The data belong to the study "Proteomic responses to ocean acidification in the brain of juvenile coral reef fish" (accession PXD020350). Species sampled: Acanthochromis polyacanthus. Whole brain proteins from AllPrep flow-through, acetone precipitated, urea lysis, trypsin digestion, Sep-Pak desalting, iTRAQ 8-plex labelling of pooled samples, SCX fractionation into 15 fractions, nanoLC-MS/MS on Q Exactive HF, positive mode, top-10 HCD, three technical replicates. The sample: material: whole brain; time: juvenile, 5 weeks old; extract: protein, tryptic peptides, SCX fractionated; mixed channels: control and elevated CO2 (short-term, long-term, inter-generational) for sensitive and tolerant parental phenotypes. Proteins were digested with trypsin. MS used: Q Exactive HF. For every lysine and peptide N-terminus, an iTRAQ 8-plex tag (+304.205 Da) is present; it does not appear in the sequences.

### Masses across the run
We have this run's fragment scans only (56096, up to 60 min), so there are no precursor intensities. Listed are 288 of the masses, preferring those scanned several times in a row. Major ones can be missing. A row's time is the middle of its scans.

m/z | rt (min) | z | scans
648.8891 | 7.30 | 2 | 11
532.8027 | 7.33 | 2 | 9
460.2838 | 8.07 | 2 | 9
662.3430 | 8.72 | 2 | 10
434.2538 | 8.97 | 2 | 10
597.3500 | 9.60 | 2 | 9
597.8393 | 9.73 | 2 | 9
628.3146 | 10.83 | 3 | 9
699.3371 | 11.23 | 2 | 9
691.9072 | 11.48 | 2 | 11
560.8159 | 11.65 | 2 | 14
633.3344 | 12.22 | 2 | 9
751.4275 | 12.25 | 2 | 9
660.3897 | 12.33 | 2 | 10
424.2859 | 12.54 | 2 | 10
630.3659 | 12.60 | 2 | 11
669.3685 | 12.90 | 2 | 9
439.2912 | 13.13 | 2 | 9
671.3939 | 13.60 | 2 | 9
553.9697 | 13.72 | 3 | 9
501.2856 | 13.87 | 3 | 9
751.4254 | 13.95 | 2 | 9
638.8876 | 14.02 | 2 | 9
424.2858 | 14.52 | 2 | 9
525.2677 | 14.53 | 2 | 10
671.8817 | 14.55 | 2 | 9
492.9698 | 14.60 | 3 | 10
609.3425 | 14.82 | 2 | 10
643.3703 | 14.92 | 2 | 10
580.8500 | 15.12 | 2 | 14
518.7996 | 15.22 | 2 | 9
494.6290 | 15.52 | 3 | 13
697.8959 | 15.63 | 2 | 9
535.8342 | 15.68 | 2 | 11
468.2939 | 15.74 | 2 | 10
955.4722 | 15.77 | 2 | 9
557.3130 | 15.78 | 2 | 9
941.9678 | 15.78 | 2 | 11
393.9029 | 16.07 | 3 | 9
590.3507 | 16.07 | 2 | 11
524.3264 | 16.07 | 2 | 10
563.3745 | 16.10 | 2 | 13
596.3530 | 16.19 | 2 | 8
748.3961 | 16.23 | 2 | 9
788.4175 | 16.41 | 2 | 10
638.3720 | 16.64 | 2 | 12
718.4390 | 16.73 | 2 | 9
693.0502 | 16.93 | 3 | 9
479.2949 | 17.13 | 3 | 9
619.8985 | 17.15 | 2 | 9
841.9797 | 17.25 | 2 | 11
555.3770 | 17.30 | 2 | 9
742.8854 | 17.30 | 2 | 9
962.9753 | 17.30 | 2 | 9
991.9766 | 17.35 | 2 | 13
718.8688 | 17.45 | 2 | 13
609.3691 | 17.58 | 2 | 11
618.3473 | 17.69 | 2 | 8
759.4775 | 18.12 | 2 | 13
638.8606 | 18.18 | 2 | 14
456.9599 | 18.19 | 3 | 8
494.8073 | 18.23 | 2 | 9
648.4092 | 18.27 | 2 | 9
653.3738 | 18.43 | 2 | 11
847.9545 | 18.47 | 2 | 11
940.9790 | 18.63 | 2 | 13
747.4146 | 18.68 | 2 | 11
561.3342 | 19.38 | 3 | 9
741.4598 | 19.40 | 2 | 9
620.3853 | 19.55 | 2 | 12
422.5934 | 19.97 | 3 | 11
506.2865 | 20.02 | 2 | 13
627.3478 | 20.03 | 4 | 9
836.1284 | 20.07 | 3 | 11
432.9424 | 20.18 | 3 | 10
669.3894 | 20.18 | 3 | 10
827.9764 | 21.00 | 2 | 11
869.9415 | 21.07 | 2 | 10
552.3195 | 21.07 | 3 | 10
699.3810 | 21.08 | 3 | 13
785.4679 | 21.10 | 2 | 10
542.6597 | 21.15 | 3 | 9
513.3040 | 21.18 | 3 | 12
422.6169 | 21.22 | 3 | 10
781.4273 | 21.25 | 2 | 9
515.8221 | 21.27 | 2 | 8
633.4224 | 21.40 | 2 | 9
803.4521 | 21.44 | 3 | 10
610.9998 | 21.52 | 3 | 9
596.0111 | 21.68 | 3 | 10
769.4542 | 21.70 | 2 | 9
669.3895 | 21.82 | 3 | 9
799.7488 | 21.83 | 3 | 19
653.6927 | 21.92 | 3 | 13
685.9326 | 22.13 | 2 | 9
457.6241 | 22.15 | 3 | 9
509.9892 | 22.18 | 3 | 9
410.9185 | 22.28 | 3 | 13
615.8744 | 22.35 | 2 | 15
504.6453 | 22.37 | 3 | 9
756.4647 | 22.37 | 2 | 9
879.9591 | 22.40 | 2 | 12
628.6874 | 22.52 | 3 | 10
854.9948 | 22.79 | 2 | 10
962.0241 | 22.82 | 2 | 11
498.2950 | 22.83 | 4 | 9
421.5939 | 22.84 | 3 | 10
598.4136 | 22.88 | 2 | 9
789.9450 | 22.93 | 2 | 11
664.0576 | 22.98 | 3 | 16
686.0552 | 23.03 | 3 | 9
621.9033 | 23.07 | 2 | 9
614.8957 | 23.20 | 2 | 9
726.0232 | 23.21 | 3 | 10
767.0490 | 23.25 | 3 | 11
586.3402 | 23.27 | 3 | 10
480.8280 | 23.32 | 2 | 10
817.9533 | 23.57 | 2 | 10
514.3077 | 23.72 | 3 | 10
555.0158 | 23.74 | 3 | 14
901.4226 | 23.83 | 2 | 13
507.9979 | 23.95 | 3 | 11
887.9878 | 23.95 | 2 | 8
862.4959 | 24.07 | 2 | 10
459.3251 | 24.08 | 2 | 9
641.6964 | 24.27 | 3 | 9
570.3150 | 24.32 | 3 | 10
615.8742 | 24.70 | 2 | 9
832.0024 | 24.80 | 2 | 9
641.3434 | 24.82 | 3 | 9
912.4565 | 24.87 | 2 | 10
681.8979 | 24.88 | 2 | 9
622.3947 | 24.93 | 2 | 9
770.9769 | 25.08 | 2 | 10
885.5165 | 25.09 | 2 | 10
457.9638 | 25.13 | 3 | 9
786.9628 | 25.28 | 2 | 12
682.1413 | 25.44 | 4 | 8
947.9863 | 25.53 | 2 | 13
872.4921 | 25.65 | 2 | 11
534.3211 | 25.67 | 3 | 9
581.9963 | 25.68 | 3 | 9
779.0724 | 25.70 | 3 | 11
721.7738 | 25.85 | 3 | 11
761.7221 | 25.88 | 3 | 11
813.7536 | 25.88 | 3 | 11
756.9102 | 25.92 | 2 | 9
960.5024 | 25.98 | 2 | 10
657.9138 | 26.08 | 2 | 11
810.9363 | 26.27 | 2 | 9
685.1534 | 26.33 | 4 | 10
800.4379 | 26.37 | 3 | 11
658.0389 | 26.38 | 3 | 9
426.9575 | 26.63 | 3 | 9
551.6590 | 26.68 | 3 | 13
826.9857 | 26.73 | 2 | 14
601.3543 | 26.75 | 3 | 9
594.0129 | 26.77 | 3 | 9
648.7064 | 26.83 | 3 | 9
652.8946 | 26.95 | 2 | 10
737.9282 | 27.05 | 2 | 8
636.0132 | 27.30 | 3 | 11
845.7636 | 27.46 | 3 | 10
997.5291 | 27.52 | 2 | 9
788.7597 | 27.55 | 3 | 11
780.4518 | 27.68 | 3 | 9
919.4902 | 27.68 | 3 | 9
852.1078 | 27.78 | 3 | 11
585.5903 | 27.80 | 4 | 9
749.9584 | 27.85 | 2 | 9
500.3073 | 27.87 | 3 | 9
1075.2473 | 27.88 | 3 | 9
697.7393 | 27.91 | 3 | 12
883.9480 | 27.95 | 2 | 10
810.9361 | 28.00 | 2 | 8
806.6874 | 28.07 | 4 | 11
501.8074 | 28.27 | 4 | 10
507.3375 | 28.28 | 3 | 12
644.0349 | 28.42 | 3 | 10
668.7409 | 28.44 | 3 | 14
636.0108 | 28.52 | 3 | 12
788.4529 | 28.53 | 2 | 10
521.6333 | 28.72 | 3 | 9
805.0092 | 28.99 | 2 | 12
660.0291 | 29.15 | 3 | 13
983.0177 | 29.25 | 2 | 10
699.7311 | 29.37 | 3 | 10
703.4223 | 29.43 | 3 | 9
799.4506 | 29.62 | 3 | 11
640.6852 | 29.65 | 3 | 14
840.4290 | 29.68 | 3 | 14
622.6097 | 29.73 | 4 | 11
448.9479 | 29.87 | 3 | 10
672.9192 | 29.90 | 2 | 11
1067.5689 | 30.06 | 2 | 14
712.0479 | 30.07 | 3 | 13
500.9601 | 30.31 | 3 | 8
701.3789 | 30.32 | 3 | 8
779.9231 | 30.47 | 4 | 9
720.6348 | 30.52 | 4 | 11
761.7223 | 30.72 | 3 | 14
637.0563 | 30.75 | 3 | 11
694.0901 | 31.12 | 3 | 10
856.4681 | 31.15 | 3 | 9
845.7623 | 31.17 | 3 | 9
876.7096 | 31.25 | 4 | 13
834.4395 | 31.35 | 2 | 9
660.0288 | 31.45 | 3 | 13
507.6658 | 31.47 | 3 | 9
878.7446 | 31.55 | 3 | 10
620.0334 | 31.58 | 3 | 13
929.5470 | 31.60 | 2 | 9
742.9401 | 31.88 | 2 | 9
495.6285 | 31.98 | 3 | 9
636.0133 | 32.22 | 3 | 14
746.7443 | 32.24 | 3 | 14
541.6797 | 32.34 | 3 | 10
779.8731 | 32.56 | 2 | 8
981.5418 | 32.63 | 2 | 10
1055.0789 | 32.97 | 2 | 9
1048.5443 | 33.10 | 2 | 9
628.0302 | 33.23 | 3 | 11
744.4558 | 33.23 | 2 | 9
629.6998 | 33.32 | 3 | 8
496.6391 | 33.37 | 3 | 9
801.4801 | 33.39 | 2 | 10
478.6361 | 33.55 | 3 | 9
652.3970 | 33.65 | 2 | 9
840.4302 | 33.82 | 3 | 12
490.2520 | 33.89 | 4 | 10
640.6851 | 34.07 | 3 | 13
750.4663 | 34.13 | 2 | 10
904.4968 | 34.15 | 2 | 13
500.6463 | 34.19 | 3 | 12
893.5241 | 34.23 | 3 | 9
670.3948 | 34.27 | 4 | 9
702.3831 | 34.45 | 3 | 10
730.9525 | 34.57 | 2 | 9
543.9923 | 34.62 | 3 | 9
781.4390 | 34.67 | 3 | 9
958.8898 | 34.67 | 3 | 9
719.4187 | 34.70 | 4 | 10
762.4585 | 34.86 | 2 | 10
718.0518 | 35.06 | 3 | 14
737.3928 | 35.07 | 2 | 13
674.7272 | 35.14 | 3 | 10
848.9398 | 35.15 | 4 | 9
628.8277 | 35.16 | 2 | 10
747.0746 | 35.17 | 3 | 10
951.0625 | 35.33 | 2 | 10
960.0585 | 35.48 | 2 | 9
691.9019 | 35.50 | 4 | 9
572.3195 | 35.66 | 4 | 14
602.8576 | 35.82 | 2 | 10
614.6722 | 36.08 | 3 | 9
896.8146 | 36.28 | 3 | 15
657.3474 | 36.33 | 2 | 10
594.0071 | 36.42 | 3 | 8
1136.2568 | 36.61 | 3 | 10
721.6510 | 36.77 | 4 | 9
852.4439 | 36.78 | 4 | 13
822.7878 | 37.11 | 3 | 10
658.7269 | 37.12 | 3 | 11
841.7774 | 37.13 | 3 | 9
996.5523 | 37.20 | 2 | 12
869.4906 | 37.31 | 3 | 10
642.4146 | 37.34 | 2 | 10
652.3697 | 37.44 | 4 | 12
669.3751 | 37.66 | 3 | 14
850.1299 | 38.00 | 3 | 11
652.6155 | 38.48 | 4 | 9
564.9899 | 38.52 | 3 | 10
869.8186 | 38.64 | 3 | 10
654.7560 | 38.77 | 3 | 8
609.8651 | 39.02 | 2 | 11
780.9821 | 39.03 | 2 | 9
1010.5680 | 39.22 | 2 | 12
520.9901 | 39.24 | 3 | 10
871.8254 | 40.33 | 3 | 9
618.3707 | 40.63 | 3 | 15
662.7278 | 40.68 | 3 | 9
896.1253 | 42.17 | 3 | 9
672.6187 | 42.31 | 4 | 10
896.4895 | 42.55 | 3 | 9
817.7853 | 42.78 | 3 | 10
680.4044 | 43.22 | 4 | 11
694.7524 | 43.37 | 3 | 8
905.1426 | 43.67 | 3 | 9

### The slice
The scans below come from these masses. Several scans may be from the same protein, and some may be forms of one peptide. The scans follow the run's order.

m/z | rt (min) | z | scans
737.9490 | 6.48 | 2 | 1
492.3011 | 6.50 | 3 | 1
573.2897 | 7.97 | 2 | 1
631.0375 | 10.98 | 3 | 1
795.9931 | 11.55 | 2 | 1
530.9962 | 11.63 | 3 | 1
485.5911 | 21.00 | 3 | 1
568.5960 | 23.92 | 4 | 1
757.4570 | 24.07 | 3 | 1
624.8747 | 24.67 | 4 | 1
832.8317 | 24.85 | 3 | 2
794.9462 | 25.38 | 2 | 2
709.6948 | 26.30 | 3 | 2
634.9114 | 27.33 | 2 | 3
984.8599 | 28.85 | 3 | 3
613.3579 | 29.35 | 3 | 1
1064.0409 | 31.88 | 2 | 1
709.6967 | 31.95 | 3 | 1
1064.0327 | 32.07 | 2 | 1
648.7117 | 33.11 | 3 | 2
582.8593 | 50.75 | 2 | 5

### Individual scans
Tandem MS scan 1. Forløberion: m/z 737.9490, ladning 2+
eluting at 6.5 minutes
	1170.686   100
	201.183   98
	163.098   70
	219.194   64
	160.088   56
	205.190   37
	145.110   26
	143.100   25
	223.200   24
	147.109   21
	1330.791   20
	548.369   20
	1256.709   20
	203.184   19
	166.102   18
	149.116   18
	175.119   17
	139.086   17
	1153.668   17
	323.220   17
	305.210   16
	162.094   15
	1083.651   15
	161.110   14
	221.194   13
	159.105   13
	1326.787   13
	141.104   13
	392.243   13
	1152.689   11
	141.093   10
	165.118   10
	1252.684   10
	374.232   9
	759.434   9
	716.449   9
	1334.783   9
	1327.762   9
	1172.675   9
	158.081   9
Annotated peaks:
* 305.210 = tag ion
* 392.243 = b1
* 548.369 = y2
* 716.449 = y4
* 759.434 = b5
* 1083.651 = y8
Top candidate: SGPGRPAPK (very likely)

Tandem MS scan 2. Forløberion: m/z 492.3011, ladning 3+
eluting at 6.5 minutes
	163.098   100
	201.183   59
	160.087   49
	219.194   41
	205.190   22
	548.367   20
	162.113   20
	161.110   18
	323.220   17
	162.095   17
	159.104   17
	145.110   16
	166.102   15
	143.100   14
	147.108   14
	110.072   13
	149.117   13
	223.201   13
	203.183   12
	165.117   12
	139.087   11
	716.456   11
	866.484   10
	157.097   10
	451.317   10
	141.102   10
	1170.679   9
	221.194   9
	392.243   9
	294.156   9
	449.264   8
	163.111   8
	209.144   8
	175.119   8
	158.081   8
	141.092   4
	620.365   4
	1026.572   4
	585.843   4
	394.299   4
The same neutral mass as scan 1, at another charge and at about the same time. The peaks in common include scan 1's b1, y2 and y4.
Annotated peaks:
* 392.243 = b1
* 449.264 = b2
* 451.317 = y1
* 548.367 = y2
* 716.456 = y4
Top candidate: SGPGRPAPK (very likely)

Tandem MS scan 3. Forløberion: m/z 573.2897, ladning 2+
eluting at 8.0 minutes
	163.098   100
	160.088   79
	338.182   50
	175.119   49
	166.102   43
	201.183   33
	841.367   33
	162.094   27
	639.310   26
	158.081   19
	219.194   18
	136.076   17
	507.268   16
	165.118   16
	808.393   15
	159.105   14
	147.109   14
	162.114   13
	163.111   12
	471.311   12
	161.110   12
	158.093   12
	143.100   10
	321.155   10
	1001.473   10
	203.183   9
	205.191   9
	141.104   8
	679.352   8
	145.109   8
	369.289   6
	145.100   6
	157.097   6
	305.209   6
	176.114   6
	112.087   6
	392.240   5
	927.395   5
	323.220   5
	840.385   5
Annotated peaks:
* 112.087 = imm R-NH3
* 136.076 = imm Y
* 158.093 = y1-NH3
* 175.119 = y1
* 305.209 = tag ion
* 321.155 = y2-NH3
* 338.182 = y2
* 392.240 = b1
* 507.268 = b2
* 639.310 = y5
* 679.352 = b4
* 808.393 = b5
Top candidate: SDTAEYR (near certain)

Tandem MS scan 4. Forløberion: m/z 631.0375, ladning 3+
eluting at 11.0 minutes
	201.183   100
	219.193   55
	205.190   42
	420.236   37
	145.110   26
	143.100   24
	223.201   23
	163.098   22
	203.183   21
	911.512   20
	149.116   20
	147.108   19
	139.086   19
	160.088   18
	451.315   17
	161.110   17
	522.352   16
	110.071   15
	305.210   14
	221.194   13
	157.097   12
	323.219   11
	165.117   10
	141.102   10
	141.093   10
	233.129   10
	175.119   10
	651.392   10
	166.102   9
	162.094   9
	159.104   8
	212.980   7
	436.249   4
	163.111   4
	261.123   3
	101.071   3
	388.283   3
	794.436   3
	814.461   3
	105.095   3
Annotated peaks:
* 101.071 = imm Q
* 305.210 = tag ion
* 420.236 = b1
* 451.315 = y1
* 522.352 = y2
* 651.392 = y3
* 814.461 = y4
* 911.512 = y5
Top candidate: DKQPYEAK (near certain)

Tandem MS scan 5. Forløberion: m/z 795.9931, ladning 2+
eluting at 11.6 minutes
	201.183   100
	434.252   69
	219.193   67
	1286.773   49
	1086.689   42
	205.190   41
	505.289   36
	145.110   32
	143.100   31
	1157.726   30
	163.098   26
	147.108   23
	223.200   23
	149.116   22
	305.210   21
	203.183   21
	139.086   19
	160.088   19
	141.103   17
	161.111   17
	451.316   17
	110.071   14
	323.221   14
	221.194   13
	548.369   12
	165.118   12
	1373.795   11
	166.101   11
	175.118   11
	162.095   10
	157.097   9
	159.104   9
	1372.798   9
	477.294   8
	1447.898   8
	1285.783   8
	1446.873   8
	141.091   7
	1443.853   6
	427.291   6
Annotated peaks:
* 305.210 = tag ion
* 434.252 = b1
* 451.316 = y1
* 477.294 = a2
* 505.289 = b2
* 548.369 = y2
* 1086.689 = y7
* 1157.726 = y8
Top candidate: EAPLATRPK (near certain)

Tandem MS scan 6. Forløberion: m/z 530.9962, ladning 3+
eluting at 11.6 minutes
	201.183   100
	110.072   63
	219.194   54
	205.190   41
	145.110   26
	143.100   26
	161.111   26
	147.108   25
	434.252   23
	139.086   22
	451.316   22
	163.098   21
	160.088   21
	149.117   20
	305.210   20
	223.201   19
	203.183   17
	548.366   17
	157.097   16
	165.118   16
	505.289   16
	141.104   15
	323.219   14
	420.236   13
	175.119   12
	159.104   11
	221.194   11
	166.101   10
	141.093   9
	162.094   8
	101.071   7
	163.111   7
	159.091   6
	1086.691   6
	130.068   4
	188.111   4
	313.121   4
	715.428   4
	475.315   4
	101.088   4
Same neutral mass as scan 5, at another charge and at about the same time. The peaks in common include that scan's b1, b2, y1, y2 and y7.
Annotated peaks:
* 305.210 = tag ion
* 434.252 = b1
* 451.316 = y1
* 505.289 = b2
* 548.366 = y2
* 715.428 = b4
* 1086.691 = y7
Top candidate: EAPLATRPK (very likely)

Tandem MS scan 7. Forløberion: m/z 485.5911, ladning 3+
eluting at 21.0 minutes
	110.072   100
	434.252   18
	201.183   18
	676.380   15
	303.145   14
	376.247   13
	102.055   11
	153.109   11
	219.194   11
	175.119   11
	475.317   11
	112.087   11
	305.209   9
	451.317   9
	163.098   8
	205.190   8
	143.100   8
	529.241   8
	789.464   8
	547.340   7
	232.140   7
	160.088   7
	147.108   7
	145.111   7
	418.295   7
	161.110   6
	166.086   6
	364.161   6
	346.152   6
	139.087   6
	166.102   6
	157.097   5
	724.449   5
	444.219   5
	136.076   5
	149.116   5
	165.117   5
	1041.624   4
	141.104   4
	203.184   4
Annotated peaks:
* 102.055 = imm E
* 110.072 = imm H
* 166.086 = y1
* 303.145 = y2
* 346.152 = internal-HPE-H2O
* 364.161 = internal-HPE
* 434.252 = b1
* 529.241 = y4
* 547.340 = b2
* 676.380 = b3
* 789.464 = b4
Top candidate: ELELHPEHF (near certain)

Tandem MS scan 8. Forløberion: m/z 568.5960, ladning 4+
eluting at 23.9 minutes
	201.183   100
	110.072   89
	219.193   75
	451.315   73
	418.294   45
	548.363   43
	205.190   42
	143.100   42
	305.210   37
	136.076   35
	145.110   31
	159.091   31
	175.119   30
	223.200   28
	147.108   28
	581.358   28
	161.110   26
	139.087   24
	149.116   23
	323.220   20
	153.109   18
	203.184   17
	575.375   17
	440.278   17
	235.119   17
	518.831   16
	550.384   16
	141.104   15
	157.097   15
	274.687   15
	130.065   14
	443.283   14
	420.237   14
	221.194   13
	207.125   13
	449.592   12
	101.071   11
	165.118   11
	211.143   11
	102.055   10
Annotated peaks:
* 101.071 = imm Q
* 102.055 = imm E
* 159.091 = imm W
* 274.687 = y2++
* 305.210 = tag ion
* 451.315 = y1
* 518.831 = b4++
* 548.363 = y2
* 575.375 = b5++
Top candidate: KLGELWATQSPK via the M+1 peak (toss-up)

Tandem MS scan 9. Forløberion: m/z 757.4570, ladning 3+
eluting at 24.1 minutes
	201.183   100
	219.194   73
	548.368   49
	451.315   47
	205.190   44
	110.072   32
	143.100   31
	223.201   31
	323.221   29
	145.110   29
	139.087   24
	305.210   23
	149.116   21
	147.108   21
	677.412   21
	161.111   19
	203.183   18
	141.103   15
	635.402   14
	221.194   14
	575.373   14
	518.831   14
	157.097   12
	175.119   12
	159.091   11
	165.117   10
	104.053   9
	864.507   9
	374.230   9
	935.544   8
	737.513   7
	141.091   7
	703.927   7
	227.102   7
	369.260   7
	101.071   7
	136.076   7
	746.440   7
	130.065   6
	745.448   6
Annotated peaks:
* 101.071 = imm Q
* 159.091 = imm W
* 305.210 = tag ion
* 369.260 = b1++
* 451.315 = y1
* 518.831 = b4++
* 548.368 = y2
* 575.373 = b5++
* 635.402 = y3
* 703.927 = b7++
* 737.513 = b1
* 745.448 = y4-H2O
* 746.440 = y4-NH3
* 864.507 = y5
* 935.544 = y6
Top candidate: KLGELWATQSPK (near certain)

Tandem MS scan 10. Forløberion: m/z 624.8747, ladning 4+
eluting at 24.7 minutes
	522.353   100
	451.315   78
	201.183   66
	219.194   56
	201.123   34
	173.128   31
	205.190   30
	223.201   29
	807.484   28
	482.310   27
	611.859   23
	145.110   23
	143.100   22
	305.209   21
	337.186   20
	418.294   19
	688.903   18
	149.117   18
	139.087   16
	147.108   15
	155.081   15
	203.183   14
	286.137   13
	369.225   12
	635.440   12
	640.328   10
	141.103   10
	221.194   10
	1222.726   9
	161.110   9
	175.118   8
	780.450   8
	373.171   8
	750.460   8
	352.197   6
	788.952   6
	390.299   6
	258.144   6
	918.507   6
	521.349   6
Annotated peaks:
* 258.144 = internal-GIS
* 286.137 = internal-IGD
* 305.209 = tag ion
* 373.171 = internal-SIGD
* 390.299 = a1
* 418.294 = b1
* 451.315 = y1
* 522.353 = y2
* 611.859 = b5++
* 635.440 = y3
* 688.903 = b7++
* 750.460 = y4
* 780.450 = b9-NH3++
* 788.952 = b9++
* 807.484 = y5
* 1222.726 = b5
Top candidate: IKEENPGISIGDIAK (near certain)

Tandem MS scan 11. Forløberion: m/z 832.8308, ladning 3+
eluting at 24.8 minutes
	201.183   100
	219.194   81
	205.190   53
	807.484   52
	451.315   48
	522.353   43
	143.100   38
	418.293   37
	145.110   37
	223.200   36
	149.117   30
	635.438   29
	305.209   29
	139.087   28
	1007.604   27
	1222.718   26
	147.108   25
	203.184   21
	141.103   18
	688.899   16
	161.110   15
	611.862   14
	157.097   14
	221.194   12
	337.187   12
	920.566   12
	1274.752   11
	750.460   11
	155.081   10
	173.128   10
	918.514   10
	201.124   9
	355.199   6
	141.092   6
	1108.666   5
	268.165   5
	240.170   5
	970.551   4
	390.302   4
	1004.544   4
Same neutral mass as scan 10, in a different charge state and at about the same time. The peaks in common include scan 10's b5, b5++, b7++, y1, y2, y3, y4 and y5.
Annotated peaks:
* 268.165 = internal-PGI
* 305.209 = tag ion
* 390.302 = a1
* 418.293 = b1
* 451.315 = y1
* 522.353 = y2
* 611.862 = b5++
* 635.438 = y3
* 688.899 = b7++
* 750.460 = y4
* 807.484 = y5
* 920.566 = y6
* 1007.604 = y7
* 1108.666 = b4
* 1222.718 = b5
* 1274.752 = y10
Top candidate: IKEENPGISIGDIAK (near certain)

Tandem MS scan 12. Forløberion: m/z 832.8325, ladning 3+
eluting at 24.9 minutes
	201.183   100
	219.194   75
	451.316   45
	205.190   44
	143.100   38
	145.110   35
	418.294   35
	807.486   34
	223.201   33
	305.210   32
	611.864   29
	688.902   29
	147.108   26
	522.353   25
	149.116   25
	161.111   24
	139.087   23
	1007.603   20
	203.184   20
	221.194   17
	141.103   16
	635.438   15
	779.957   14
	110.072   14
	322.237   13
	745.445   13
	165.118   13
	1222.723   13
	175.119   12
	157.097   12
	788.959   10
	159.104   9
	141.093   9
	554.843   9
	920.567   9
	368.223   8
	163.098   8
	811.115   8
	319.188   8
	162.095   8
Same precursor as scan 11 and at about the same time. Shared peaks include scan 11's b5++, b7++, y1, y2, y3, y5, y6 and y7.
Annotated peaks:
* 305.210 = tag ion
* 418.294 = b1
* 451.316 = y1
* 522.353 = y2
* 554.843 = b4++
* 611.864 = b5++
* 635.438 = y3
* 688.902 = b7++
* 745.445 = b8++
* 779.957 = b9-H2O++
* 788.959 = b9++
* 807.486 = y5
* 920.567 = y6
* 1007.603 = y7
* 1222.723 = b5
Top candidate: IKEENPGISIGDIAK (near certain)

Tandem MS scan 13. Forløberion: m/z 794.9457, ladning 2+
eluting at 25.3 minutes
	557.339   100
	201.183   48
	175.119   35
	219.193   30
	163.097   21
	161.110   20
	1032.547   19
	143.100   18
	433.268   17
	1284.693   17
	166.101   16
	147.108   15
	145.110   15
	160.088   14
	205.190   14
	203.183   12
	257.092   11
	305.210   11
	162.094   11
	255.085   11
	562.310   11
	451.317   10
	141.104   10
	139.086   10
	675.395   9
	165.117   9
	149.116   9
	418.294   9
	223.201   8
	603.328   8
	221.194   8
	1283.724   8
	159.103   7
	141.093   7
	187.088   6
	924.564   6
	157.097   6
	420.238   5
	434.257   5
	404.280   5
Annotated peaks:
* 175.119 = y1
* 305.210 = tag ion
* 433.268 = b1
* 557.339 = y5
* 562.310 = b2
* 675.395 = b3
* 1032.547 = b6
Top candidate: QELIEDPALTR (near certain)

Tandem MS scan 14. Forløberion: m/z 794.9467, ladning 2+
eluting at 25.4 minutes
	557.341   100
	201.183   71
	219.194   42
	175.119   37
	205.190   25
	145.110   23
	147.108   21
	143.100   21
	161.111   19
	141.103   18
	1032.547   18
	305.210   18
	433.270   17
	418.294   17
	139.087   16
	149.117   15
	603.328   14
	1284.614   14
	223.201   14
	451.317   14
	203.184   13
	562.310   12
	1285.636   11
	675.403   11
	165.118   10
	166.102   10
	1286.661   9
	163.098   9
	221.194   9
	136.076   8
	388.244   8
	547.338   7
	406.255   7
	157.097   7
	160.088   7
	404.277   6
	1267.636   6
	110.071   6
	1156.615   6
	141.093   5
Same precursor as scan 13 and at about the same time. Shared peaks include that scan's b1, b2, b3, b6, y1 and y5.
Annotated peaks:
* 175.119 = y1
* 305.210 = tag ion
* 433.270 = b1
* 557.341 = y5
* 562.310 = b2
* 675.403 = b3
* 1032.547 = b6
* 1156.615 = y10
Top candidate: QELIEDPALTR (near certain)

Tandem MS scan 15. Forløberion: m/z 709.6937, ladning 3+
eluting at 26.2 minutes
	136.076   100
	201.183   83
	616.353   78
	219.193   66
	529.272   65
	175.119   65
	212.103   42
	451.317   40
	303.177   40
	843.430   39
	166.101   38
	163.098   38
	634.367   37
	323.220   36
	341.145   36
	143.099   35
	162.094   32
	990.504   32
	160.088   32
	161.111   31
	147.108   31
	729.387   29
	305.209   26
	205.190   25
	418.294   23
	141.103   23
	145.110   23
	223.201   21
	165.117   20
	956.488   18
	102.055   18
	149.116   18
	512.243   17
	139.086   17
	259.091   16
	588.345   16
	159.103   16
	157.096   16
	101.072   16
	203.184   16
Annotated peaks:
* 101.072 = imm Q
* 102.055 = imm E
* 136.076 = imm Y
* 175.119 = y1
* 303.177 = y2
* 341.145 = internal-PNE
* 512.243 = y4-NH3
* 529.272 = y4
* 616.353 = b3-H2O
* 634.367 = b3
* 729.387 = y6
* 843.430 = y7
* 956.488 = b6-H2O
* 990.504 = y8
Top candidate: TLDPNEYFNLSPEQR (near certain)

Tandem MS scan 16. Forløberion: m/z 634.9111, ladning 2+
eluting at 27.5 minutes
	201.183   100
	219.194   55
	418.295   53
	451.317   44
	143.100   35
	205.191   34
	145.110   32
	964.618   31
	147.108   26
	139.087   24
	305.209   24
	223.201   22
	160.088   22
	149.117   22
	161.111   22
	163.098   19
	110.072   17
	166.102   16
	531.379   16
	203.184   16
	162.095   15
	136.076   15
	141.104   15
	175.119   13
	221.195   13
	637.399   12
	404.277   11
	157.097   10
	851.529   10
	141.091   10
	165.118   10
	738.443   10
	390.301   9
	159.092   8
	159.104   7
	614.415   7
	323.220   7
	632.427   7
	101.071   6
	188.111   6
Annotated peaks: -
Top candidate: unassigned

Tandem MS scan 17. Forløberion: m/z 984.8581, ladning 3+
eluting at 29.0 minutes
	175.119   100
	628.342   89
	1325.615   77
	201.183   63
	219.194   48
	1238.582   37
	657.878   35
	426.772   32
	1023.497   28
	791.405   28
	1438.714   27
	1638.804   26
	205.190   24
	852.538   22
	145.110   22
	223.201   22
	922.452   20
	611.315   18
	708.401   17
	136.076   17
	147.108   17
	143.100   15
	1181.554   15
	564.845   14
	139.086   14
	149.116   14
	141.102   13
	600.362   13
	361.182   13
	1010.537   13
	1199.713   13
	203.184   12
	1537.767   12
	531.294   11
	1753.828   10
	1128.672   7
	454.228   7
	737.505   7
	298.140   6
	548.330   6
Annotated peaks: -
Top candidate: no confident match

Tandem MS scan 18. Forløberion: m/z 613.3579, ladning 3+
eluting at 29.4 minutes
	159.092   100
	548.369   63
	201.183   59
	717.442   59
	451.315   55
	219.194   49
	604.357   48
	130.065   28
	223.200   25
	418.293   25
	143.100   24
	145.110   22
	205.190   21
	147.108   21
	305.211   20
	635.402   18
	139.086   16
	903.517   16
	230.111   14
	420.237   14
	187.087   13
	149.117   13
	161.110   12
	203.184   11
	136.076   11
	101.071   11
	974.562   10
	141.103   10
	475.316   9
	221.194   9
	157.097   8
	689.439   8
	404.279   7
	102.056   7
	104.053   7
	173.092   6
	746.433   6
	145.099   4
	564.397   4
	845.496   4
Relative to scan 9, the neutral mass is about 432.30 Da lighter. Recurring here: scan 9's y1, y2 and y3.
Annotated peaks:
* 101.071 = imm Q
* 102.056 = imm E
* 159.092 = imm W
* 173.092 = internal-AT
* 230.111 = internal-TQ
* 305.211 = tag ion
* 418.293 = b1
* 451.315 = y1
* 475.316 = b2
* 548.369 = y2
* 604.357 = b3
* 635.402 = y3
* 717.442 = b4
* 746.433 = y4-NH3
* 903.517 = b5
* 974.562 = b6
Top candidate: LGELWATQSPK (near certain)

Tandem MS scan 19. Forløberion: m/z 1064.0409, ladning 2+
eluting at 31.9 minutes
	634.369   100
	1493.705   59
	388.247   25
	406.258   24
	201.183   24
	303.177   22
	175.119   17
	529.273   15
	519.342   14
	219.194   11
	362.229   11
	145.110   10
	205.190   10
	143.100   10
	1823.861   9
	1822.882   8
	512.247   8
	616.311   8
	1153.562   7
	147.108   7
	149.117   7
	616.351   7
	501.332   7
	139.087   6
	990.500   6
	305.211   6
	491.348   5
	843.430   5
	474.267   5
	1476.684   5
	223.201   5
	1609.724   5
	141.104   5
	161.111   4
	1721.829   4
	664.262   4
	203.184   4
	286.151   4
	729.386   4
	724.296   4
Same neutral mass as scan 15, at another charge, but 6 min later. Recurring here: that scan's b3, y1, y2, y4, y6, y7 and y8.
Annotated peaks:
* 175.119 = y1
* 286.151 = y2-NH3
* 303.177 = y2
* 305.211 = tag ion
* 406.258 = b1
* 491.348 = a2
* 501.332 = b2-H2O
* 512.247 = y4-NH3
* 519.342 = b2
* 529.273 = y4
* 616.311 = y5
* 616.351 = b3-H2O
* 634.369 = b3
* 729.386 = y6
* 843.430 = y7
* 990.500 = y8
* 1153.562 = y9
* 1476.684 = y12-NH3
* 1493.705 = y12
* 1721.829 = y14
Top candidate: TLDPNEYFNLSPEQR (near certain)

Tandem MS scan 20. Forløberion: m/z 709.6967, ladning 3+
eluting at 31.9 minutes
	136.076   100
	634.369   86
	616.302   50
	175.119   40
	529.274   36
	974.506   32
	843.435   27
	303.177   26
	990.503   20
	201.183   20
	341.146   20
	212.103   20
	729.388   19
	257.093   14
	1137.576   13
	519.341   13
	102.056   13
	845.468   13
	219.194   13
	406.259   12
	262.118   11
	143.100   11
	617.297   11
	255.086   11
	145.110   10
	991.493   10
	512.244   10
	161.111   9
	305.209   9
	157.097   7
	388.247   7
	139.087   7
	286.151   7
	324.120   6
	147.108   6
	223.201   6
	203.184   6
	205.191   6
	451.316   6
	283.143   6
Same neutral mass as scan 19, in a different charge state and at about the same time. The peaks in common include that scan's b3, y1, y2, y4, y5, y6, y7 and y8.
Annotated peaks:
* 102.056 = imm E
* 136.076 = imm Y
* 175.119 = y1
* 212.103 = internal-PN
* 262.118 = internal-FN
* 286.151 = y2-NH3
* 303.177 = y2
* 341.146 = internal-PNE
* 406.259 = b1
* 512.244 = y4-NH3
* 519.341 = b2
* 529.274 = y4
* 616.302 = y5
* 634.369 = b3
* 729.388 = y6
* 843.435 = y7
* 845.468 = b5
* 974.506 = b6
* 990.503 = y8
* 1137.576 = b7
Top candidate: TLDPNEYFNLSPEQR (very likely)

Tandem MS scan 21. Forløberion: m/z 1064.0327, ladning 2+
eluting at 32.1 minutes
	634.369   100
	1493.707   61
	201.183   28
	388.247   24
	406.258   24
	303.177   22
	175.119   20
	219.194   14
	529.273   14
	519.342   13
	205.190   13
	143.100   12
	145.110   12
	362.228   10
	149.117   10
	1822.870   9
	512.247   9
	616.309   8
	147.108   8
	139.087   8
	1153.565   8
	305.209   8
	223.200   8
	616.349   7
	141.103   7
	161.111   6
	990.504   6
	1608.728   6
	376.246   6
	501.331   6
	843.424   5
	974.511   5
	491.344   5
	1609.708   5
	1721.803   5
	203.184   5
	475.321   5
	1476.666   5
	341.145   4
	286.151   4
The same neutral mass as scan 15, at another charge, but 6 min later. Shared peaks include scan 15's b3, y1, y2, y4, y7 and y8.
Annotated peaks:
* 175.119 = y1
* 286.151 = y2-NH3
* 303.177 = y2
* 341.145 = internal-PNE
* 406.258 = b1
* 491.344 = a2
* 501.331 = b2-H2O
* 512.247 = y4-NH3
* 519.342 = b2
* 529.273 = y4
* 616.309 = y5
* 616.349 = b3-H2O
* 634.369 = b3
* 843.424 = y7
* 974.511 = b6
* 990.504 = y8
* 1153.565 = y9
* 1476.666 = y12-NH3
* 1493.707 = y12
* 1608.728 = y13
* 1721.803 = y14
Top candidate: TLDPNEYFNLSPEQR (near certain)

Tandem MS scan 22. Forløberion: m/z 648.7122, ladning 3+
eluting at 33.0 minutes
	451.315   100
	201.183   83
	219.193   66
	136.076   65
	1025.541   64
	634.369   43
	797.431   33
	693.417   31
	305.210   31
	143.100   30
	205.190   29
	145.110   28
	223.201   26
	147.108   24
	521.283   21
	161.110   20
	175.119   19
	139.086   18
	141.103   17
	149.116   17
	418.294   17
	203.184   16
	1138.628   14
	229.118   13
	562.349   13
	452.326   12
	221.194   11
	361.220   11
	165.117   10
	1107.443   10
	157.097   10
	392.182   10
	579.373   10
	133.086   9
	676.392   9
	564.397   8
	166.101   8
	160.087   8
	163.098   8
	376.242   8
Annotated peaks:
* 136.076 = imm Y
* 229.118 = internal-LD
* 305.210 = tag ion
* 392.182 = internal-YLD
* 451.315 = y1
* 521.283 = b2
* 562.349 = y2-NH3
* 579.373 = y2
* 634.369 = b3
* 676.392 = y3-NH3
* 693.417 = y3
* 797.431 = b4
* 1025.541 = b6
* 1138.628 = b7
Top candidate: SELYLDLINQK (near certain)

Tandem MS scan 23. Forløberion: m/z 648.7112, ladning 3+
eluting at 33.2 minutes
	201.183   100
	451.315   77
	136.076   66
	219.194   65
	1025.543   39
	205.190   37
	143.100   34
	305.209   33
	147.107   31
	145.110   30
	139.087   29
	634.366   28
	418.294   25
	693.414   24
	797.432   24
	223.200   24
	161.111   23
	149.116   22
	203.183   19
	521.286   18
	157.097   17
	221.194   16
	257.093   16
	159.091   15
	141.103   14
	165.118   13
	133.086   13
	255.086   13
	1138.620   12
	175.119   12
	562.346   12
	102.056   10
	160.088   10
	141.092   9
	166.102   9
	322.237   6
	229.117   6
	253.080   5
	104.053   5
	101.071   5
Same precursor as scan 22 and at about the same time. Recurring here: scan 22's b2, b3, b4, b6, b7, y1 and y3.
Annotated peaks:
* 101.071 = imm Q
* 102.056 = imm E
* 136.076 = imm Y
* 305.209 = tag ion
* 451.315 = y1
* 521.286 = b2
* 562.346 = y2-NH3
* 634.366 = b3
* 693.414 = y3
* 797.432 = b4
* 1025.543 = b6
* 1138.620 = b7
Top candidate: SELYLDLINQK (near certain)

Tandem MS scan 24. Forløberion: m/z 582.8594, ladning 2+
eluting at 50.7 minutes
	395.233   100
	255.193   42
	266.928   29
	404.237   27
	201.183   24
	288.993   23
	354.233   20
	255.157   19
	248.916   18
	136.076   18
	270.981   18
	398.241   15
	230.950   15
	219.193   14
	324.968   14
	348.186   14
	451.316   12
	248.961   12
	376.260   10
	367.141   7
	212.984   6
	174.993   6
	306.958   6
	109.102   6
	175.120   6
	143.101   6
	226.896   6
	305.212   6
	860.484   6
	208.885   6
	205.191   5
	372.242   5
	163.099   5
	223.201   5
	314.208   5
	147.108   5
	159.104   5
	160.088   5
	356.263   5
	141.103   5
Annotated peaks: -
Top candidate: no reliable match

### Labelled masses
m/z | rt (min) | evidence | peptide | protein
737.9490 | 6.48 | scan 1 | SGPGRPAPK | High mobility group protein B2 (A0A3Q1GD44)
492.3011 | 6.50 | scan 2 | SGPGRPAPK | High mobility group protein B2 (A0A3Q1GD44)
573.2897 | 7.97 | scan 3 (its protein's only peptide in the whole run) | SDTAEYR | Junctional adhesion molecule 3a (A0A3Q1GHA1) (rests on one peptide)
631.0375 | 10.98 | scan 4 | DKQPYEAK | High mobility group protein B2 (A0A3Q1GD44)
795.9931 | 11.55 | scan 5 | EAPLATRPK | NADH dehydrogenase [ubiquinone] 1 beta subcomplex subunit 4 (A0A3Q1FSI7)
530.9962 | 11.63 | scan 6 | EAPLATRPK | NADH dehydrogenase [ubiquinone] 1 beta subcomplex subunit 4 (A0A3Q1FSI7)
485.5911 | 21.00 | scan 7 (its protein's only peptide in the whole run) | ELELHPEHF | BPHL (rests on one peptide)
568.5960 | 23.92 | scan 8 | KLGELWATQSPK via the M+1 peak (uncertain) | High mobility group protein B2 (A0A3Q1GD44), if the peptide is right
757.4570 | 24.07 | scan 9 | KLGELWATQSPK | High mobility group protein B2 (A0A3Q1GD44)
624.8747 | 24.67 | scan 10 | IKEENPGISIGDIAK | High mobility group protein B2 (A0A3Q1GD44)
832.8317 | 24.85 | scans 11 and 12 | IKEENPGISIGDIAK | High mobility group protein B2 (A0A3Q1GD44)
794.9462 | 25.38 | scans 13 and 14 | QELIEDPALTR | NADH dehydrogenase [ubiquinone] 1 beta subcomplex subunit 4 (A0A3Q1FSI7)
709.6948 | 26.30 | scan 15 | TLDPNEYFNLSPEQR | NADH dehydrogenase [ubiquinone] 1 beta subcomplex subunit 4 (A0A3Q1FSI7)
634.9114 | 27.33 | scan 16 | unassigned | -
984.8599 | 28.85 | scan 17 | unassigned | -
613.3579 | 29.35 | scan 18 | LGELWATQSPK | High mobility group protein B2 (A0A3Q1GD44)
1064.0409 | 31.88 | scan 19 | TLDPNEYFNLSPEQR | NADH dehydrogenase [ubiquinone] 1 beta subcomplex subunit 4 (A0A3Q1FSI7)
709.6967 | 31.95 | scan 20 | TLDPNEYFNLSPEQR | NADH dehydrogenase [ubiquinone] 1 beta subcomplex subunit 4 (A0A3Q1FSI7)
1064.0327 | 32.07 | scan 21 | TLDPNEYFNLSPEQR | NADH dehydrogenase [ubiquinone] 1 beta subcomplex subunit 4 (A0A3Q1FSI7)
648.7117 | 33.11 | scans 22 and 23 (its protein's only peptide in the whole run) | SELYLDLINQK | Regulator of G-protein signaling 3 (A0A3Q1G475) (rests on one peptide)
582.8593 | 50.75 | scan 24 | unassigned | -

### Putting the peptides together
- Scans 1, 2, 4, 9, 10, 11, 12 and 18: 5 peptides of High mobility group protein B2 (A0A3Q1GD44). These scans cover residues 113-147 and 177-185 of its 216 residues. Scan 8 may belong here too.
- Scans 5, 6, 13, 14, 15, 19, 20 and 21: 3 peptides of NADH dehydrogenase [ubiquinone] 1 beta subcomplex subunit 4 (A0A3Q1FSI7). These scans cover residues 6-29 and 56-66 of its 127 residues.